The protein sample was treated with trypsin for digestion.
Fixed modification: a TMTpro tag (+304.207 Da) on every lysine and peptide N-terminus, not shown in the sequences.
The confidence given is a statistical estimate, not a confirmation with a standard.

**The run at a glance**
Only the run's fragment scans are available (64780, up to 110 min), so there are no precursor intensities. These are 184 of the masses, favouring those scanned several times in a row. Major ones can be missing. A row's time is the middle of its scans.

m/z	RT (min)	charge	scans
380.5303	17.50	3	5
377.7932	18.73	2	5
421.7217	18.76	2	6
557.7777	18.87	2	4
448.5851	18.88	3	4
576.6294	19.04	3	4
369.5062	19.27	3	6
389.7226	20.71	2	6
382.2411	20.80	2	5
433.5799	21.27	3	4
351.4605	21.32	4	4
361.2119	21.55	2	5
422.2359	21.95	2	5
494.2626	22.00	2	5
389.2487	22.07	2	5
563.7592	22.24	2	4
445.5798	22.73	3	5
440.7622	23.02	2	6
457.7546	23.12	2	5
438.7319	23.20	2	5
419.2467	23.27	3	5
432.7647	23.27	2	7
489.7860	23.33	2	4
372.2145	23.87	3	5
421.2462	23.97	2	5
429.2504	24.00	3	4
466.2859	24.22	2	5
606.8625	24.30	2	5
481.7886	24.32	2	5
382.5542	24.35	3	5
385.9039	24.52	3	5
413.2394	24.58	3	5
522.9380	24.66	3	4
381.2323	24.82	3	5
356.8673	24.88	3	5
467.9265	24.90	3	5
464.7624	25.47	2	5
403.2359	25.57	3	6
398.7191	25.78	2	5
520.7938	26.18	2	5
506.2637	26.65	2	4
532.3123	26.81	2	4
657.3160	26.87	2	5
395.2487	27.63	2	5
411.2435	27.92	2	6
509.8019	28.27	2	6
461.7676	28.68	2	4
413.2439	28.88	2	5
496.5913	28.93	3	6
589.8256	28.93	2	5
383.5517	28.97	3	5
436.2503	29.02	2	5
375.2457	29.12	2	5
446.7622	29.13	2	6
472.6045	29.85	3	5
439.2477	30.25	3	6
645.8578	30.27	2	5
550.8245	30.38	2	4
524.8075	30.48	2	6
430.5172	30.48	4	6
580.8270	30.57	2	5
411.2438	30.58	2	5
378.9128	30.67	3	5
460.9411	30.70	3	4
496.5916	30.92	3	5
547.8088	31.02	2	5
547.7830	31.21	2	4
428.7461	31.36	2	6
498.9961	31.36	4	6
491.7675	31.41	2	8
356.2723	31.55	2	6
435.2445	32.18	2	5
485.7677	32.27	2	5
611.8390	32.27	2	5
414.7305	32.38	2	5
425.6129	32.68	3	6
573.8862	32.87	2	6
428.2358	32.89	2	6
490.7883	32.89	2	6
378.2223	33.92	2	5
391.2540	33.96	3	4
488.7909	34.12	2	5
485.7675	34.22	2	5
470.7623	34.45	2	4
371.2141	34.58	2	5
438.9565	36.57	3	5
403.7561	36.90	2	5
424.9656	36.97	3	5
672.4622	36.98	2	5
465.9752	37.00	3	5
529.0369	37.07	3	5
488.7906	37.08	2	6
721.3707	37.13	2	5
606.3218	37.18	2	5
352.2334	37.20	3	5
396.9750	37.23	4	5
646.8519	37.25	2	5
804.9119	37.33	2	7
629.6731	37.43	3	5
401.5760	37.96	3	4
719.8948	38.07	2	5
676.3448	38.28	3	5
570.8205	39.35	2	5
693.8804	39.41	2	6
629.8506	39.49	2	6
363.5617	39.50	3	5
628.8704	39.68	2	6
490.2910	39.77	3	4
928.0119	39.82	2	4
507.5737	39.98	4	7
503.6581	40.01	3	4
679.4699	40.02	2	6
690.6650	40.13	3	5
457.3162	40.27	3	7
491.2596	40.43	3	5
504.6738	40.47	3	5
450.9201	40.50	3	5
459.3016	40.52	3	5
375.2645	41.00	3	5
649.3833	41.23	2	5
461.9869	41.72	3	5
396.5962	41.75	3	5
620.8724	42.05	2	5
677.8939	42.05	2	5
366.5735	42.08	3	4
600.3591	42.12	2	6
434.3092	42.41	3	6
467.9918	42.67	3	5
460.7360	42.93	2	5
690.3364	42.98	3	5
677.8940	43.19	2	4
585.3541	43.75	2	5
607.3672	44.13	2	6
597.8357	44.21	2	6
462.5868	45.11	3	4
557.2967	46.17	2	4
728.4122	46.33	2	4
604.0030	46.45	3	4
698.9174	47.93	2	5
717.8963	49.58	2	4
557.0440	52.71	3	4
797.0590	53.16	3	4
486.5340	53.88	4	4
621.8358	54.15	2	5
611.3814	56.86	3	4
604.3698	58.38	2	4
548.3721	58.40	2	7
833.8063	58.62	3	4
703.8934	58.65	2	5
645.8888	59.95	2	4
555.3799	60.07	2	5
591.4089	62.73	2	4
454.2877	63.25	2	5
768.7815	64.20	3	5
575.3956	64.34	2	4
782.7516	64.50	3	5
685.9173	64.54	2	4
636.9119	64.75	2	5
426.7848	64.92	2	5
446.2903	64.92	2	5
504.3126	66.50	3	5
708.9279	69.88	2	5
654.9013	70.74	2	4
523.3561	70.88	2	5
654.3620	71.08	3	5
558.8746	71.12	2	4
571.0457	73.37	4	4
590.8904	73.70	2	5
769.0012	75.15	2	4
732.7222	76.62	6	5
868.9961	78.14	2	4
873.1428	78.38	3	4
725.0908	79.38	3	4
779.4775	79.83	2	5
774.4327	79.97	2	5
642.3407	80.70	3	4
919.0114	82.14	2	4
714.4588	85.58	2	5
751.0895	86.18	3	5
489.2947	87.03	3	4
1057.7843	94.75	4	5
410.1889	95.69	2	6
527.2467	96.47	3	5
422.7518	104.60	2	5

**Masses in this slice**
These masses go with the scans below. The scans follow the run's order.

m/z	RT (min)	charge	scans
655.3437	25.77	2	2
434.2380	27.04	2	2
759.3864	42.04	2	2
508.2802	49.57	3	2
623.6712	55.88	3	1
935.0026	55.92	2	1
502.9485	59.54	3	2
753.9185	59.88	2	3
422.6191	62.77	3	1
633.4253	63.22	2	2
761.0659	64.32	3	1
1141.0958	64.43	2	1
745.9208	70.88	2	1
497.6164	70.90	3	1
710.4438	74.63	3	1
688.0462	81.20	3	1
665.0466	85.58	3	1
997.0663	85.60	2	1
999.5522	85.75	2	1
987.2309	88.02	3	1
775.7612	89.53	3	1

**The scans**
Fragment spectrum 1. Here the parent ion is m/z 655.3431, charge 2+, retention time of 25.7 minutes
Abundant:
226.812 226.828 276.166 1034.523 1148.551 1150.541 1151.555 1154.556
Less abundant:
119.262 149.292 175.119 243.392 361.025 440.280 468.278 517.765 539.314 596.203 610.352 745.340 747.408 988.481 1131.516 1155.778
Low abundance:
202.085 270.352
What it could be:
#1 YAAHTADTR, almost certain, 99%
Interpreted peaks: 175.12 = y1+, 276.17 = y2+, 440.28 = a1+, 468.28 = b1+, 517.77 = b7++, 539.31 = b2+, 610.35 = b3+, 747.41 = b4+, 1034.52 = b7+

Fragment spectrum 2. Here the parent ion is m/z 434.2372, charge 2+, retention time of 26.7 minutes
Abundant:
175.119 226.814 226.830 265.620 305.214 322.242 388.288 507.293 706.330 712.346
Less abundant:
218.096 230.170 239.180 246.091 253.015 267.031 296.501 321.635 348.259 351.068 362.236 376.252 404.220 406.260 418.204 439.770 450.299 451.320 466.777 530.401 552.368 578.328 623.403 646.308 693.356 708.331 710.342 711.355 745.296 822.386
What it could be: no confident match

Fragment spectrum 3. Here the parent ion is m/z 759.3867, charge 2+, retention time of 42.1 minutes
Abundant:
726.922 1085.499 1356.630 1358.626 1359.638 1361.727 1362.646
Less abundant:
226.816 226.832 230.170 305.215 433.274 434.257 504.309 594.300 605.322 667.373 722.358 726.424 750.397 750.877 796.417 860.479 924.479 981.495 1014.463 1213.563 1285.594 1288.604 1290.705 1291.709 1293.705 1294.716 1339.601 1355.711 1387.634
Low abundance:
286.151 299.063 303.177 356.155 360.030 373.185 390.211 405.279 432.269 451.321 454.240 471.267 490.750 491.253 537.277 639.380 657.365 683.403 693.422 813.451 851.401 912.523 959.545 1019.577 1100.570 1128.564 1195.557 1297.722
What it could be:
#1 QAYEQGFSQR, almost certain, 99%
Interpreted peaks: 286.15 = y2-NH3+, 303.18 = y2+, 305.22 = intact tag, 373.19 = y3-NH3+, 390.21 = y3+, 405.28 = a1+, 433.27 = b1+, 504.31 = b2+, 537.28 = y4+, 594.30 = y5+, 639.38 = a3+, 667.37 = b3+, 722.36 = y6+, 750.88 = precursor-NH3++, 796.42 = b4+, 851.40 = y7+, 924.48 = b5+, 981.50 = b6+, 1014.46 = y8+, 1085.50 = y9+, 1100.57 = a7+, 1128.56 = b7+
Likely co-fragmented peptide: NGEVGVVSPAQR/2 at m/z 758.92, with 471.27 = y4+, 605.32 = b3+, 657.37 = y6+, 860.48 = b6+, 912.52 = y9+, 959.55 = b7+

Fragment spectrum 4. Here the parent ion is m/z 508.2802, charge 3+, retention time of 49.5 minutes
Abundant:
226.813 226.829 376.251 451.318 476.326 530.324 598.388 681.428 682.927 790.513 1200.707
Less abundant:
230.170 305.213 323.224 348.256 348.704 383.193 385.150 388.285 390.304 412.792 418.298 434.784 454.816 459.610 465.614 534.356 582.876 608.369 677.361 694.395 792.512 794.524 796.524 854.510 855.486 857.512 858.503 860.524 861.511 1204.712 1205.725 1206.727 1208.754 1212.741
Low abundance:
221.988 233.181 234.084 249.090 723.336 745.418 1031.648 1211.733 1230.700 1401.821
What it could be:
#1 APGM[Oxidation]TM[Oxidation]FK, almost certain, 99%
Interpreted peaks: 305.21 = intact tag, 348.26 = a1+, 376.25 = b1+, 451.32 = y1+, 530.32 = b3+, 598.39 = y2+, 677.36 = b4+, 681.43 = y3-CH4SO+, 745.42 = y3+

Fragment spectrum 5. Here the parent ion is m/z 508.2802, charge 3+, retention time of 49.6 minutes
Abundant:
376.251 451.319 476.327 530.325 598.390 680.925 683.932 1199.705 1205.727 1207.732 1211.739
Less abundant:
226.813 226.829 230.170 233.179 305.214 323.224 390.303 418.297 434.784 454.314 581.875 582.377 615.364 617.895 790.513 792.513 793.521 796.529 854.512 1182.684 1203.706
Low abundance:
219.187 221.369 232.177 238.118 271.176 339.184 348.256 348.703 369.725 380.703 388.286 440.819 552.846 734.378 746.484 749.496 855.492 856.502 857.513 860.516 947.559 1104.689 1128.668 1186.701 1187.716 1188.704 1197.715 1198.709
The same precursor as scan 4 and at about the same time. The peaks in common include that scan's b1+, b3+, y1+ and y2+.
What it could be:
#1 APGM[Oxidation]TM[Oxidation]FK, highly likely, 90%
Interpreted peaks: 305.21 = intact tag, 348.26 = a1+, 376.25 = b1+, 451.32 = y1+, 530.33 = b3+, 598.39 = y2+

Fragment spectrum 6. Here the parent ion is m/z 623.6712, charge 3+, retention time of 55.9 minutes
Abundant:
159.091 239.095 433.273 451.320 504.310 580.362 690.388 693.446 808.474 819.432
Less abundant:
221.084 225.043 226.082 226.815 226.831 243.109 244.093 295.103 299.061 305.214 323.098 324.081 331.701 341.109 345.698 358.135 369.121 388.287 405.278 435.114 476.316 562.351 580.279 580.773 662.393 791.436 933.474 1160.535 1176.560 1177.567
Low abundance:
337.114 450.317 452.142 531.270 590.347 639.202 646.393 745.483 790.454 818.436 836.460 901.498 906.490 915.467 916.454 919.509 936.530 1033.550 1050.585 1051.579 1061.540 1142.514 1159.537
What it could be:
#1 QAWENQDIEK, almost certain, 99%
Interpreted peaks: 159.09 = immonium W, 226.08 = internal EN-H2O, 243.11 = internal NQ, 244.09 = internal EN, 305.21 = intact tag, 358.14 = internal NQD, 405.28 = a1+, 433.27 = b1+, 451.32 = y1+, 476.32 = a2+, 504.31 = b2+, 562.35 = y2-H2O+, 580.36 = y2+, 662.39 = a3+, 690.39 = b3+, 693.45 = y3+, 791.44 = a4+, 808.47 = y4+, 819.43 = b4+, 915.47 = b5-H2O+, 916.45 = b5-NH3+, 919.51 = y5-NH3+, 933.47 = b5+, 936.53 = y5+, 1033.55 = y6-NH3+, 1061.54 = b6+, 1159.54 = b7-NH3+, 1160.54 = b7-NH3+ isotope, 1176.56 = b7+, 1177.57 = b7+ isotope

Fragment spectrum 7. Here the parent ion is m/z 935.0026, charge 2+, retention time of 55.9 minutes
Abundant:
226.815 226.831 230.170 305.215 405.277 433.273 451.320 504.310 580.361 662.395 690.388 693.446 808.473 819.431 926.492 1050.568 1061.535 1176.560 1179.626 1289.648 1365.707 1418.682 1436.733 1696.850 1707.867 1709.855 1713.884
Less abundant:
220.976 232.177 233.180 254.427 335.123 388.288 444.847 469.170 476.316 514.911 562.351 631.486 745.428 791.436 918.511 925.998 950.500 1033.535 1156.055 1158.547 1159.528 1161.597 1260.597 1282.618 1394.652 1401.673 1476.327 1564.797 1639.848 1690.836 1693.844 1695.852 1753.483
The same neutral mass as scan 6, at another charge and at about the same time. The peaks in common include scan 6's b3+, b4+, b6+, b7+, y1+, y2+, y3+ and y4+.
What it could be:
#1 QAWENQDIEK, almost certain, 99%
Interpreted peaks: 305.22 = intact tag, 405.28 = a1+, 433.27 = b1+, 451.32 = y1+, 476.32 = a2+, 504.31 = b2+, 562.35 = y2-H2O+, 580.36 = y2+, 662.40 = a3+, 690.39 = b3+, 693.45 = y3+, 791.44 = a4+, 808.47 = y4+, 819.43 = b4+, 926.00 = precursor-H2O++, 926.49 = precursor-NH3++, 1033.54 = a6+, 1050.57 = y6+, 1061.54 = b6+, 1158.55 = b7-H2O+, 1159.53 = b7-NH3+, 1161.60 = y7-H2O+, 1176.56 = b7+, 1179.63 = y7+, 1289.65 = b8+, 1365.71 = y8+, 1418.68 = b9+, 1436.73 = y9+

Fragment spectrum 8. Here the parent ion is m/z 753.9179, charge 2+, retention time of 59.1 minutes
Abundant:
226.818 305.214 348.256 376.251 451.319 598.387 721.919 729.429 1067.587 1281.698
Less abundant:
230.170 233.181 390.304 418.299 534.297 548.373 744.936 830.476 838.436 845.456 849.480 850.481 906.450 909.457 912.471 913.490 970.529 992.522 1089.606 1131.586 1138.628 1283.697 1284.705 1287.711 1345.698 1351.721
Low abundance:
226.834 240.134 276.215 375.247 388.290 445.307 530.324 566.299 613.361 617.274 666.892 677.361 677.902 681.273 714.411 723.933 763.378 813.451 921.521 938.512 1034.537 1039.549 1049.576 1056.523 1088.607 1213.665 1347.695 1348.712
Against scan 4, this peptide measures about 16.00 Da lighter. Shared peaks include that scan's b1+, b3+, b4+, y1+ and y2+. Moved by the same mass: scan 4's y3+ to 729.43.
What it could be:
#1 APGM[Oxidation]TMFK, almost certain, 99%
Interpreted peaks: 305.21 = intact tag, 348.26 = a1+, 376.25 = b1+, 445.31 = a2+, 451.32 = y1+, 530.32 = b3+, 534.30 = y7-CH4SO++, 566.30 = y7++, 598.39 = y2+, 613.36 = b4-CH4SO+, 677.36 = b4+, 681.27 = internal PGM[Oxidation]TMF, 714.41 = b5-CH4SO+, 721.92 = precursor-CH4SO++, 729.43 = y3+, 813.45 = y4-NH3+, 830.48 = y4+, 845.46 = b6-CH4SO+, 909.46 = b6+, 970.53 = y6-CH4SO+, 992.52 = b7-CH4SO+, 1034.54 = y6+, 1056.52 = b7+, 1067.59 = y7-CH4SO+, 1131.59 = y7+

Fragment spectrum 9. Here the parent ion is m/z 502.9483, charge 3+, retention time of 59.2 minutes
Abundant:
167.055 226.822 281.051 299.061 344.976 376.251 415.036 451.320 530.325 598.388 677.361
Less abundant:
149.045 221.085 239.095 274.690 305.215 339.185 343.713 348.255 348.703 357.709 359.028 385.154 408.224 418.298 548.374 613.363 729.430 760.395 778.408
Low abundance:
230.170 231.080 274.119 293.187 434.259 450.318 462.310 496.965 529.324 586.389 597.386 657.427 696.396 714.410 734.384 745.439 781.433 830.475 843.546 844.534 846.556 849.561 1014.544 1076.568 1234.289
Same neutral mass as scan 8, at another charge and at about the same time. The peaks in common include that scan's b1+, b3+, b4+, y1+, y2+, y3+ and y4+.
What it could be:
#1 APGM[Oxidation]TMFK, almost certain, 99%
Interpreted peaks: 305.22 = intact tag, 348.26 = a1+, 376.25 = b1+, 451.32 = y1+, 530.33 = b3+, 598.39 = y2+, 613.36 = b4-CH4SO+, 677.36 = b4+, 714.41 = b5-CH4SO+, 729.43 = y3+, 760.40 = b5-H2O+, 778.41 = b5+, 830.48 = y4+

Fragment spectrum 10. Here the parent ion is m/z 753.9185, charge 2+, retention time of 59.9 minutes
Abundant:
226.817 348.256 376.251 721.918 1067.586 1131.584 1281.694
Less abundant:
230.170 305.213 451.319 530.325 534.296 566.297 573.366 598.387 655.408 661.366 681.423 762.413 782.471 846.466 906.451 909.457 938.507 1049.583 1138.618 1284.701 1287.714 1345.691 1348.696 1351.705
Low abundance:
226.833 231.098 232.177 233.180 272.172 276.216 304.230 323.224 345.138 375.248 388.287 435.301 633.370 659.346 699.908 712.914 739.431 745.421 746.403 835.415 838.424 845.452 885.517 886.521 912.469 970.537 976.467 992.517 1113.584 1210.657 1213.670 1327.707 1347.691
Same neutral mass as scan 9, at another charge. A modification may sit on another residue here, which would move the fragments between the two sites. Recurring here: that scan's b1+, b3+, y1+ and y2+.
What it could be:
#1 APGMTM[Oxidation]FK, almost certain, 99%
Interpreted peaks: 305.21 = intact tag, 348.26 = a1+, 376.25 = b1+, 451.32 = y1+, 530.33 = b3+, 534.30 = y7-CH4SO++, 566.30 = y7++, 598.39 = y2+, 633.37 = a4+, 661.37 = b4+, 681.42 = y3-CH4SO+, 721.92 = precursor-CH4SO++, 745.42 = y3+, 762.41 = b5+, 782.47 = y4-CH4SO+, 845.45 = b6-CH4SO+, 846.47 = y4+, 970.54 = y6-CH4SO+, 992.52 = b7-CH4SO+, 1067.59 = y7-CH4SO+, 1113.58 = y7-H2O+, 1131.58 = y7+

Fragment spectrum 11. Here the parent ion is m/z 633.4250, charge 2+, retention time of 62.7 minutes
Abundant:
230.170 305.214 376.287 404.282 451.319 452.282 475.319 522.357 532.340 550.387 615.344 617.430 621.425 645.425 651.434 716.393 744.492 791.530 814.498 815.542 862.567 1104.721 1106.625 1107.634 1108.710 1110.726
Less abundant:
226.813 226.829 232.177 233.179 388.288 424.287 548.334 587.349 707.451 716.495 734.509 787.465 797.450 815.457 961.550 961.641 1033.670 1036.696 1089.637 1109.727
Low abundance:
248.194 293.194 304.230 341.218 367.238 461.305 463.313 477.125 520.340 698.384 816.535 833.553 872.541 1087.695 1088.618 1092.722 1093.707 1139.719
What it could be:
#1 VAGLVAK, almost certain, 99%
Interpreted peaks: 305.21 = intact tag, 341.22 = internal AGLV, 376.29 = a1+, 404.28 = b1+, 451.32 = y1+, 475.32 = b2+, 522.36 = y2+, 532.34 = b3+, 617.43 = a4+, 621.43 = y3+, 645.43 = b4+, 716.50 = y4-H2O+, 734.51 = y4+, 744.49 = b5+, 791.53 = y5+, 862.57 = y6+

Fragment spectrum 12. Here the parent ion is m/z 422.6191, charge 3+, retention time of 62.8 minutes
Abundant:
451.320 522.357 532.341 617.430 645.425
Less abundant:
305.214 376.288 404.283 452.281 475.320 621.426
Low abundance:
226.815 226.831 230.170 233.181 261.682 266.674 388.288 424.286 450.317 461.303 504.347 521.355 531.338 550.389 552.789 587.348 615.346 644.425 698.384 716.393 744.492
Same neutral mass as scan 11, at another charge and at about the same time. Recurring here: that scan's b1+, b2+, b3+, b4+, b5+, y1+, y2+ and y3+.
What it could be:
#1 VAGLVAK, almost certain, 99%
Interpreted peaks: 261.68 = y2++, 305.21 = intact tag, 376.29 = a1+, 404.28 = b1+, 451.32 = y1+, 475.32 = b2+, 504.35 = a3+, 522.36 = y2+, 532.34 = b3+, 617.43 = a4+, 621.43 = y3+, 645.43 = b4+, 744.49 = b5+

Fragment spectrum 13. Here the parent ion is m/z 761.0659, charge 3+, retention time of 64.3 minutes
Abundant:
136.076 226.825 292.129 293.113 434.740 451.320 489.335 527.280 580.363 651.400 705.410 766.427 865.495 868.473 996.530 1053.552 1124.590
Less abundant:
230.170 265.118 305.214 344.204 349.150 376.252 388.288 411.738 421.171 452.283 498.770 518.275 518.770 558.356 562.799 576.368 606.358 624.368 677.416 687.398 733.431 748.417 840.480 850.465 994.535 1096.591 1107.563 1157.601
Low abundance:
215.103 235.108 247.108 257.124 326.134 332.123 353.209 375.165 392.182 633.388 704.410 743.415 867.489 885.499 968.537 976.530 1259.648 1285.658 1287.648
What it could be:
#1 ALSEYQGAYEVDAEK, more likely than not, 70%
#2 AISEYQGAYEVDAEK, less likely, 25%
The sequence fits with Ile and with Leu.
Interpreted peaks (first sequence): 136.08 = immonium Y, 215.10 = internal VD, 235.11 = internal AY, 257.12 = internal QGA, 265.12 = internal EY-CO, 292.13 = internal YQ, 293.11 = internal EY, 305.21 = intact tag, 349.15 = internal YQG, 376.25 = b1+, 392.18 = internal YEV, 421.17 = internal EYQ, 451.32 = y1+, 489.34 = b2+, 558.36 = b3-H2O+, 576.37 = b3+, 580.36 = y2+, 633.39 = y3-H2O+, 651.40 = y3+, 677.42 = a4+, 687.40 = b4-H2O+, 705.41 = b4+, 748.42 = y4-H2O+, 766.43 = y4+, 840.48 = a5+, 850.47 = b5-H2O+, 865.50 = y5+, 868.47 = b5+, 968.54 = a6+, 976.53 = y6-H2O+, 994.54 = y6+, 996.53 = b6+, 1053.55 = b7+, 1096.59 = a8+, 1107.56 = b8-NH3+, 1124.59 = b8+, 1157.60 = y7+, 1285.66 = y9+, 1287.65 = b9+

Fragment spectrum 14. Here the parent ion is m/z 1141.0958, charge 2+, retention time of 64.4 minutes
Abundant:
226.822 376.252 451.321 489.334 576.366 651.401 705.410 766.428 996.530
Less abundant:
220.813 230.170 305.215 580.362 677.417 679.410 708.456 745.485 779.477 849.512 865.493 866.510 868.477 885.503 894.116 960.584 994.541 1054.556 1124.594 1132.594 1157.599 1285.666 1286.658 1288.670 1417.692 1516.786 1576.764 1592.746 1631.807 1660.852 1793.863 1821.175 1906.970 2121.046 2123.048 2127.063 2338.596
What it could be:
#1 ALSEYQGAYEVDAEK, more likely than not, 70%
#2 AISEYQGAYEVDAEK, less likely, 25%
The sequence fits with Ile and with Leu.
Interpreted peaks (first sequence): 305.22 = intact tag, 376.25 = b1+, 451.32 = y1+, 489.33 = b2+, 576.37 = b3+, 580.36 = y2+, 651.40 = y3+, 677.42 = a4+, 705.41 = b4+, 766.43 = y4+, 865.49 = y5+, 868.48 = b5+, 994.54 = y6+, 996.53 = b6+, 1124.59 = b8+, 1132.59 = precursor-NH3++, 1157.60 = y7+, 1285.67 = y9+, 1576.76 = y11+

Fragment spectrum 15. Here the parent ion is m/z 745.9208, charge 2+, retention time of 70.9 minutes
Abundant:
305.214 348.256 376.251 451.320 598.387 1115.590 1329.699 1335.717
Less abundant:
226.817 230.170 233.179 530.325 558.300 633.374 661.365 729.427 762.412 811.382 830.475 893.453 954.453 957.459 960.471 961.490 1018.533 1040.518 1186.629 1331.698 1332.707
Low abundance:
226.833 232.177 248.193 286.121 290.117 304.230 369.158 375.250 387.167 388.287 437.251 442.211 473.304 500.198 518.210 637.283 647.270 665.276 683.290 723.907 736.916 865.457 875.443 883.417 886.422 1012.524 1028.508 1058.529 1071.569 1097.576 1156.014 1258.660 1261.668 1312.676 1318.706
Compared with scan 8, the neutral mass is about 15.99 Da lighter. Recurring here: that scan's b1+, b3+, y1+, y2+, y3+ and y4+. Shifted by that mass: scan 8's b4+ to 661.37, b6+ to 893.45, b7+ to 1040.52, y6+ to 1018.53, y7+ to 1115.59.
What it could be:
#1 APGMTMFK, almost certain, 99%
Interpreted peaks: 286.12 = internal PGM, 290.12 = internal GMT, 305.21 = intact tag, 348.26 = a1+, 376.25 = b1+, 387.17 = internal PGMT, 451.32 = y1+, 473.30 = b2+, 518.21 = internal PGMTM, 530.33 = b3+, 558.30 = y7++, 598.39 = y2+, 633.37 = a4+, 661.37 = b4+, 665.28 = internal PGMTMF, 729.43 = y3+, 736.92 = precursor-H2O++, 762.41 = b5+, 830.48 = y4+, 865.46 = a6+, 875.44 = b6-H2O+, 893.45 = b6+, 1012.52 = a7+, 1018.53 = y6+, 1040.52 = b7+, 1097.58 = y7-H2O+, 1115.59 = y7+

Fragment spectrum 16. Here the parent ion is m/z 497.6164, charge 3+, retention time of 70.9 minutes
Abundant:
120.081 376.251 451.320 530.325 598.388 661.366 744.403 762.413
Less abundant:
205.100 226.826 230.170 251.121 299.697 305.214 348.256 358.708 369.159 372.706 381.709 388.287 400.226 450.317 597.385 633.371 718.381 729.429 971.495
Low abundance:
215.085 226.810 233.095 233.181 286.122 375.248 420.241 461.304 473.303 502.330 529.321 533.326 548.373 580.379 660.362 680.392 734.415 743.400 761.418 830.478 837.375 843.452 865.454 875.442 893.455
Same neutral mass as scan 15, at another charge and at about the same time. The peaks in common include that scan's b3+, b4+, b5+, b6+, y1+, y2+, y3+ and y4+.
What it could be:
#1 APGMTMFK, almost certain, 99%
Interpreted peaks: 120.08 = immonium F, 205.10 = internal MT-CO, 215.09 = internal MT-H2O, 233.10 = internal MT, 286.12 = internal PGM, 299.70 = y2++, 305.21 = intact tag, 348.26 = a1+, 376.25 = b1+, 451.32 = y1+, 473.30 = b2+, 502.33 = a3+, 530.33 = b3+, 580.38 = y2-H2O+, 598.39 = y2+, 633.37 = a4+, 661.37 = b4+, 729.43 = y3+, 734.42 = a5+, 744.40 = b5-H2O+, 762.41 = b5+, 830.48 = y4+, 865.45 = a6+, 875.44 = b6-H2O+, 893.46 = b6+

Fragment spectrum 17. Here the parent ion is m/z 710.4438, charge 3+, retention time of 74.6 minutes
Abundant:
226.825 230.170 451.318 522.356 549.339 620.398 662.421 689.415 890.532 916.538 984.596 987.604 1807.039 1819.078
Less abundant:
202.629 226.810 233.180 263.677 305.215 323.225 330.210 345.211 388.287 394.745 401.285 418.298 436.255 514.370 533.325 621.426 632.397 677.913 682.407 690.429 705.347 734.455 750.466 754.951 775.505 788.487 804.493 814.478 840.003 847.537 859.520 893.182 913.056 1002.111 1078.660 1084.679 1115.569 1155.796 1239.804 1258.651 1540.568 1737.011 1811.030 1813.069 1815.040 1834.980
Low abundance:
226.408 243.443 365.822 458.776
What it could be:
#1 MLILN[Deamidated]GKEVAK, almost certain, 99%
Interpreted peaks: 305.22 = intact tag, 436.26 = b1+, 451.32 = y1+, 522.36 = y2+, 549.34 = b2+, 620.40 = y6++, 621.43 = y3+, 662.42 = b3+, 677.91 = y7++, 690.43 = b7++, 734.46 = y8++, 750.47 = y4+, 754.95 = b8++, 775.51 = b4+, 804.49 = b9++, 840.00 = b10++, 847.54 = y10++, 890.53 = b5+

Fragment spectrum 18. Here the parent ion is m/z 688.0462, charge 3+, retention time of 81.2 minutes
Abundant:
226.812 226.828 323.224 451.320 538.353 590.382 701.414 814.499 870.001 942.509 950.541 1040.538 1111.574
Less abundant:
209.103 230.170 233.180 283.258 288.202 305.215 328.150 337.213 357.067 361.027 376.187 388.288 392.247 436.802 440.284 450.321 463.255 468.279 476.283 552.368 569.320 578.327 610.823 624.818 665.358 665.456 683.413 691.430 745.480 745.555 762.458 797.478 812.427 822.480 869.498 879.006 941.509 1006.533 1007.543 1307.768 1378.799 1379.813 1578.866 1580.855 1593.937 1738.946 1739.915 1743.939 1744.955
What it could be:
#1 SWSFLDAHIYSK, almost certain, 99%
Interpreted peaks: 305.22 = intact tag, 376.19 = internal FLD, 392.25 = b1+, 451.32 = y1+, 476.28 = y5++, 538.35 = y2+, 569.32 = y7++, 578.33 = b2+, 624.82 = b8++, 665.36 = b3+, 701.41 = y3+, 797.48 = y4-NH3+, 812.43 = b4+, 814.50 = y4+, 1040.54 = b6+, 1111.57 = b7+

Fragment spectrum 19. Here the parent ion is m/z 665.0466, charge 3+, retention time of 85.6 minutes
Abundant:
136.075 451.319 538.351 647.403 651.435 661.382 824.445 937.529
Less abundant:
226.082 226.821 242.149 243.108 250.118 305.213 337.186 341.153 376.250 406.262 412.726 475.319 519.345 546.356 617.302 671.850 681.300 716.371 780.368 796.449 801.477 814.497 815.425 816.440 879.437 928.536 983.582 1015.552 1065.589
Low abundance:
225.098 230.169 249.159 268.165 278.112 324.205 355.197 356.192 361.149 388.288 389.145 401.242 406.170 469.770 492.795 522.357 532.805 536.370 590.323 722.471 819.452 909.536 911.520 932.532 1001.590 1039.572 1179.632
What it could be:
#1 AVADYIQNYLSK, almost certain, 99%
Interpreted peaks: 136.08 = immonium Y, 242.15 = internal IQ, 243.11 = internal QN, 250.12 = internal NY-CO, 278.11 = internal NY, 305.21 = intact tag, 356.19 = internal IQN, 376.25 = b1+, 406.17 = internal QNY, 451.32 = y1+, 475.32 = b2+, 538.35 = y2+, 546.36 = b3+, 651.44 = y3+, 661.38 = b4+, 796.45 = a5+, 814.50 = y4+, 824.45 = b5+, 909.54 = a6+, 911.52 = y5-NH3+, 928.54 = y5+, 937.53 = b6+, 1039.57 = y6-NH3+, 1065.59 = b7+, 1179.63 = b8+

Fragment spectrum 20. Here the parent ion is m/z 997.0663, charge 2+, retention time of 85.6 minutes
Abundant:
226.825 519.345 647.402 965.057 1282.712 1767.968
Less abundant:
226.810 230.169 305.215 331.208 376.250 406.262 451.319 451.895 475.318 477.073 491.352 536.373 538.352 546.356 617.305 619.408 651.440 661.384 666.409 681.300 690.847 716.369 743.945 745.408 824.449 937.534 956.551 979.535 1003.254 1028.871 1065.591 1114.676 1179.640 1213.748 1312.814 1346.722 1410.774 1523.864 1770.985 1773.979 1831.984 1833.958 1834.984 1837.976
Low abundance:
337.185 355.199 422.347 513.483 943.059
Same neutral mass as scan 19, in a different charge state and at about the same time. Shared peaks include scan 19's b4+, b5+, b6+, b7+, b8+, y1+, y2+ and y3+.
What it could be:
#1 AVADYIQNYLSK, highly likely, 90%
Interpreted peaks: 305.22 = intact tag, 376.25 = b1+, 451.32 = y1+, 475.32 = b2+, 538.35 = y2+, 546.36 = b3+, 651.44 = y3+, 661.38 = b4+, 824.45 = b5+, 937.53 = b6+, 1065.59 = b7+, 1179.64 = b8+

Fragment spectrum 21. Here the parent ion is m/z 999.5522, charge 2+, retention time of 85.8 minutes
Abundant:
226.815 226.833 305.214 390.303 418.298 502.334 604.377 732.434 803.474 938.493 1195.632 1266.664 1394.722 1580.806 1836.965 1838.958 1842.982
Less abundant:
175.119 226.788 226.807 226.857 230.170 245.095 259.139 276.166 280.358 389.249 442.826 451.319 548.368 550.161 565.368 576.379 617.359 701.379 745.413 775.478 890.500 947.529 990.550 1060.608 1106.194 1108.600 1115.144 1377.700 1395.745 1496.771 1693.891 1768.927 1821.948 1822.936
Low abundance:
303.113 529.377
What it could be:
#1 LWQASGLGYTDLITR, almost certain, 99%
Interpreted peaks: 175.12 = y1+, 259.14 = y2-NH3+, 276.17 = y2+, 305.21 = intact tag, 389.25 = y3+, 390.30 = a1+, 418.30 = b1+, 502.33 = y4+, 576.38 = a2+, 604.38 = b2+, 617.36 = y5+, 701.38 = y6-NH3+, 732.43 = b3+, 775.48 = a4+, 803.47 = b4+, 890.50 = b5+, 938.49 = y8+, 947.53 = b6+, 990.55 = precursor-H2O++, 1060.61 = b7+, 1108.60 = y10+, 1195.63 = y11+, 1266.66 = y12+, 1377.70 = y13-NH3+, 1394.72 = y13+, 1496.77 = b11+, 1580.81 = y14+

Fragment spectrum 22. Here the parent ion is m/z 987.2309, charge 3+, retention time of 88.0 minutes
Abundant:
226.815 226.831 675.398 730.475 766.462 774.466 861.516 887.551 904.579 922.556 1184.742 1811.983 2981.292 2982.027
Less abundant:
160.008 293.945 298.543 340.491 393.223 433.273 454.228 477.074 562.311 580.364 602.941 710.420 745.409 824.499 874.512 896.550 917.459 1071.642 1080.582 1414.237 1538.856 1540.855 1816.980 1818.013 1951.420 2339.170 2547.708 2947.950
What it could be:
#1 LQLAMPLLPQEVQ[Deamidated]QQGISVEK picked at isotope +1, less likely, 20%
#2 LQLAMPLLPQEVQQ[Deamidated]QGISVEK picked at isotope +1, less likely, 15%
#3 LQLAMPLLPQ[Deamidated]EVQQQGISVEK picked at isotope +1, less likely, 15%
#4 LQLAMPLLPQEVQQQ[Deamidated]GISVEK picked at isotope +1, less likely, 15%
#5 none of these, less likely, 35%
Interpreted peaks (first sequence): 580.36 = y2+, 730.48 = b4+, 766.46 = y4+, 861.52 = b5+, 1071.64 = b7+, 1184.74 = b8+

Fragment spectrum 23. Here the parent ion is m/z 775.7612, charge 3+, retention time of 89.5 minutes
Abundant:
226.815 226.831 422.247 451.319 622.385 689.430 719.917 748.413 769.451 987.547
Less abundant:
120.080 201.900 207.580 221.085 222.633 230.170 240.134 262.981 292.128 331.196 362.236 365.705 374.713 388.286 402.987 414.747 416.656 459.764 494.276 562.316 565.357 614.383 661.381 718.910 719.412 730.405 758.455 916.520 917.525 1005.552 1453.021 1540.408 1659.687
What it could be:
#1 EAGVSIGSLYQFFGNK, almost certain, 99%
Interpreted peaks: 120.08 = immonium F, 451.32 = y1+, 562.32 = b3+, 565.36 = y2+, 622.39 = y3+, 661.38 = b4+, 730.41 = b5-H2O+, 748.41 = b5+, 769.45 = y4+, 916.52 = y5+, 987.55 = b8-H2O+, 1005.55 = b8+

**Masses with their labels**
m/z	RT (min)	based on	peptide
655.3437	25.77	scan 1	YAAHTADTR
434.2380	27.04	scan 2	unassigned
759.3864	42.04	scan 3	QAYEQGFSQR
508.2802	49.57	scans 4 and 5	APGM[Oxidation]TM[Oxidation]FK
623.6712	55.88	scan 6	QAWENQDIEK
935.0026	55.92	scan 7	QAWENQDIEK
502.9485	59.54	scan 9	APGM[Oxidation]TMFK
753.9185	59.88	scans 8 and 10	APGM[Oxidation]TMFK
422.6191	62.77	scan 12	VAGLVAK
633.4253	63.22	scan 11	VAGLVAK
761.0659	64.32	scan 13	ALSEYQGAYEVDAEK (I or L uncertain)
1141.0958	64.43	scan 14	ALSEYQGAYEVDAEK (I or L uncertain)
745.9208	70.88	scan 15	APGMTMFK
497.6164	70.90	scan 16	APGMTMFK
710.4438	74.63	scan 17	MLILN[Deamidated]GKEVAK
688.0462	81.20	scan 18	SWSFLDAHIYSK
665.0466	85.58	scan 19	AVADYIQNYLSK
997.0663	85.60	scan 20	AVADYIQNYLSK
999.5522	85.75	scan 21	LWQASGLGYTDLITR
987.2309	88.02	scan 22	LQLAMPLLPQEVQ[Deamidated]QQGISVEK picked at isotope +1 (only a guess)
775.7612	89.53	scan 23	EAGVSIGSLYQFFGNK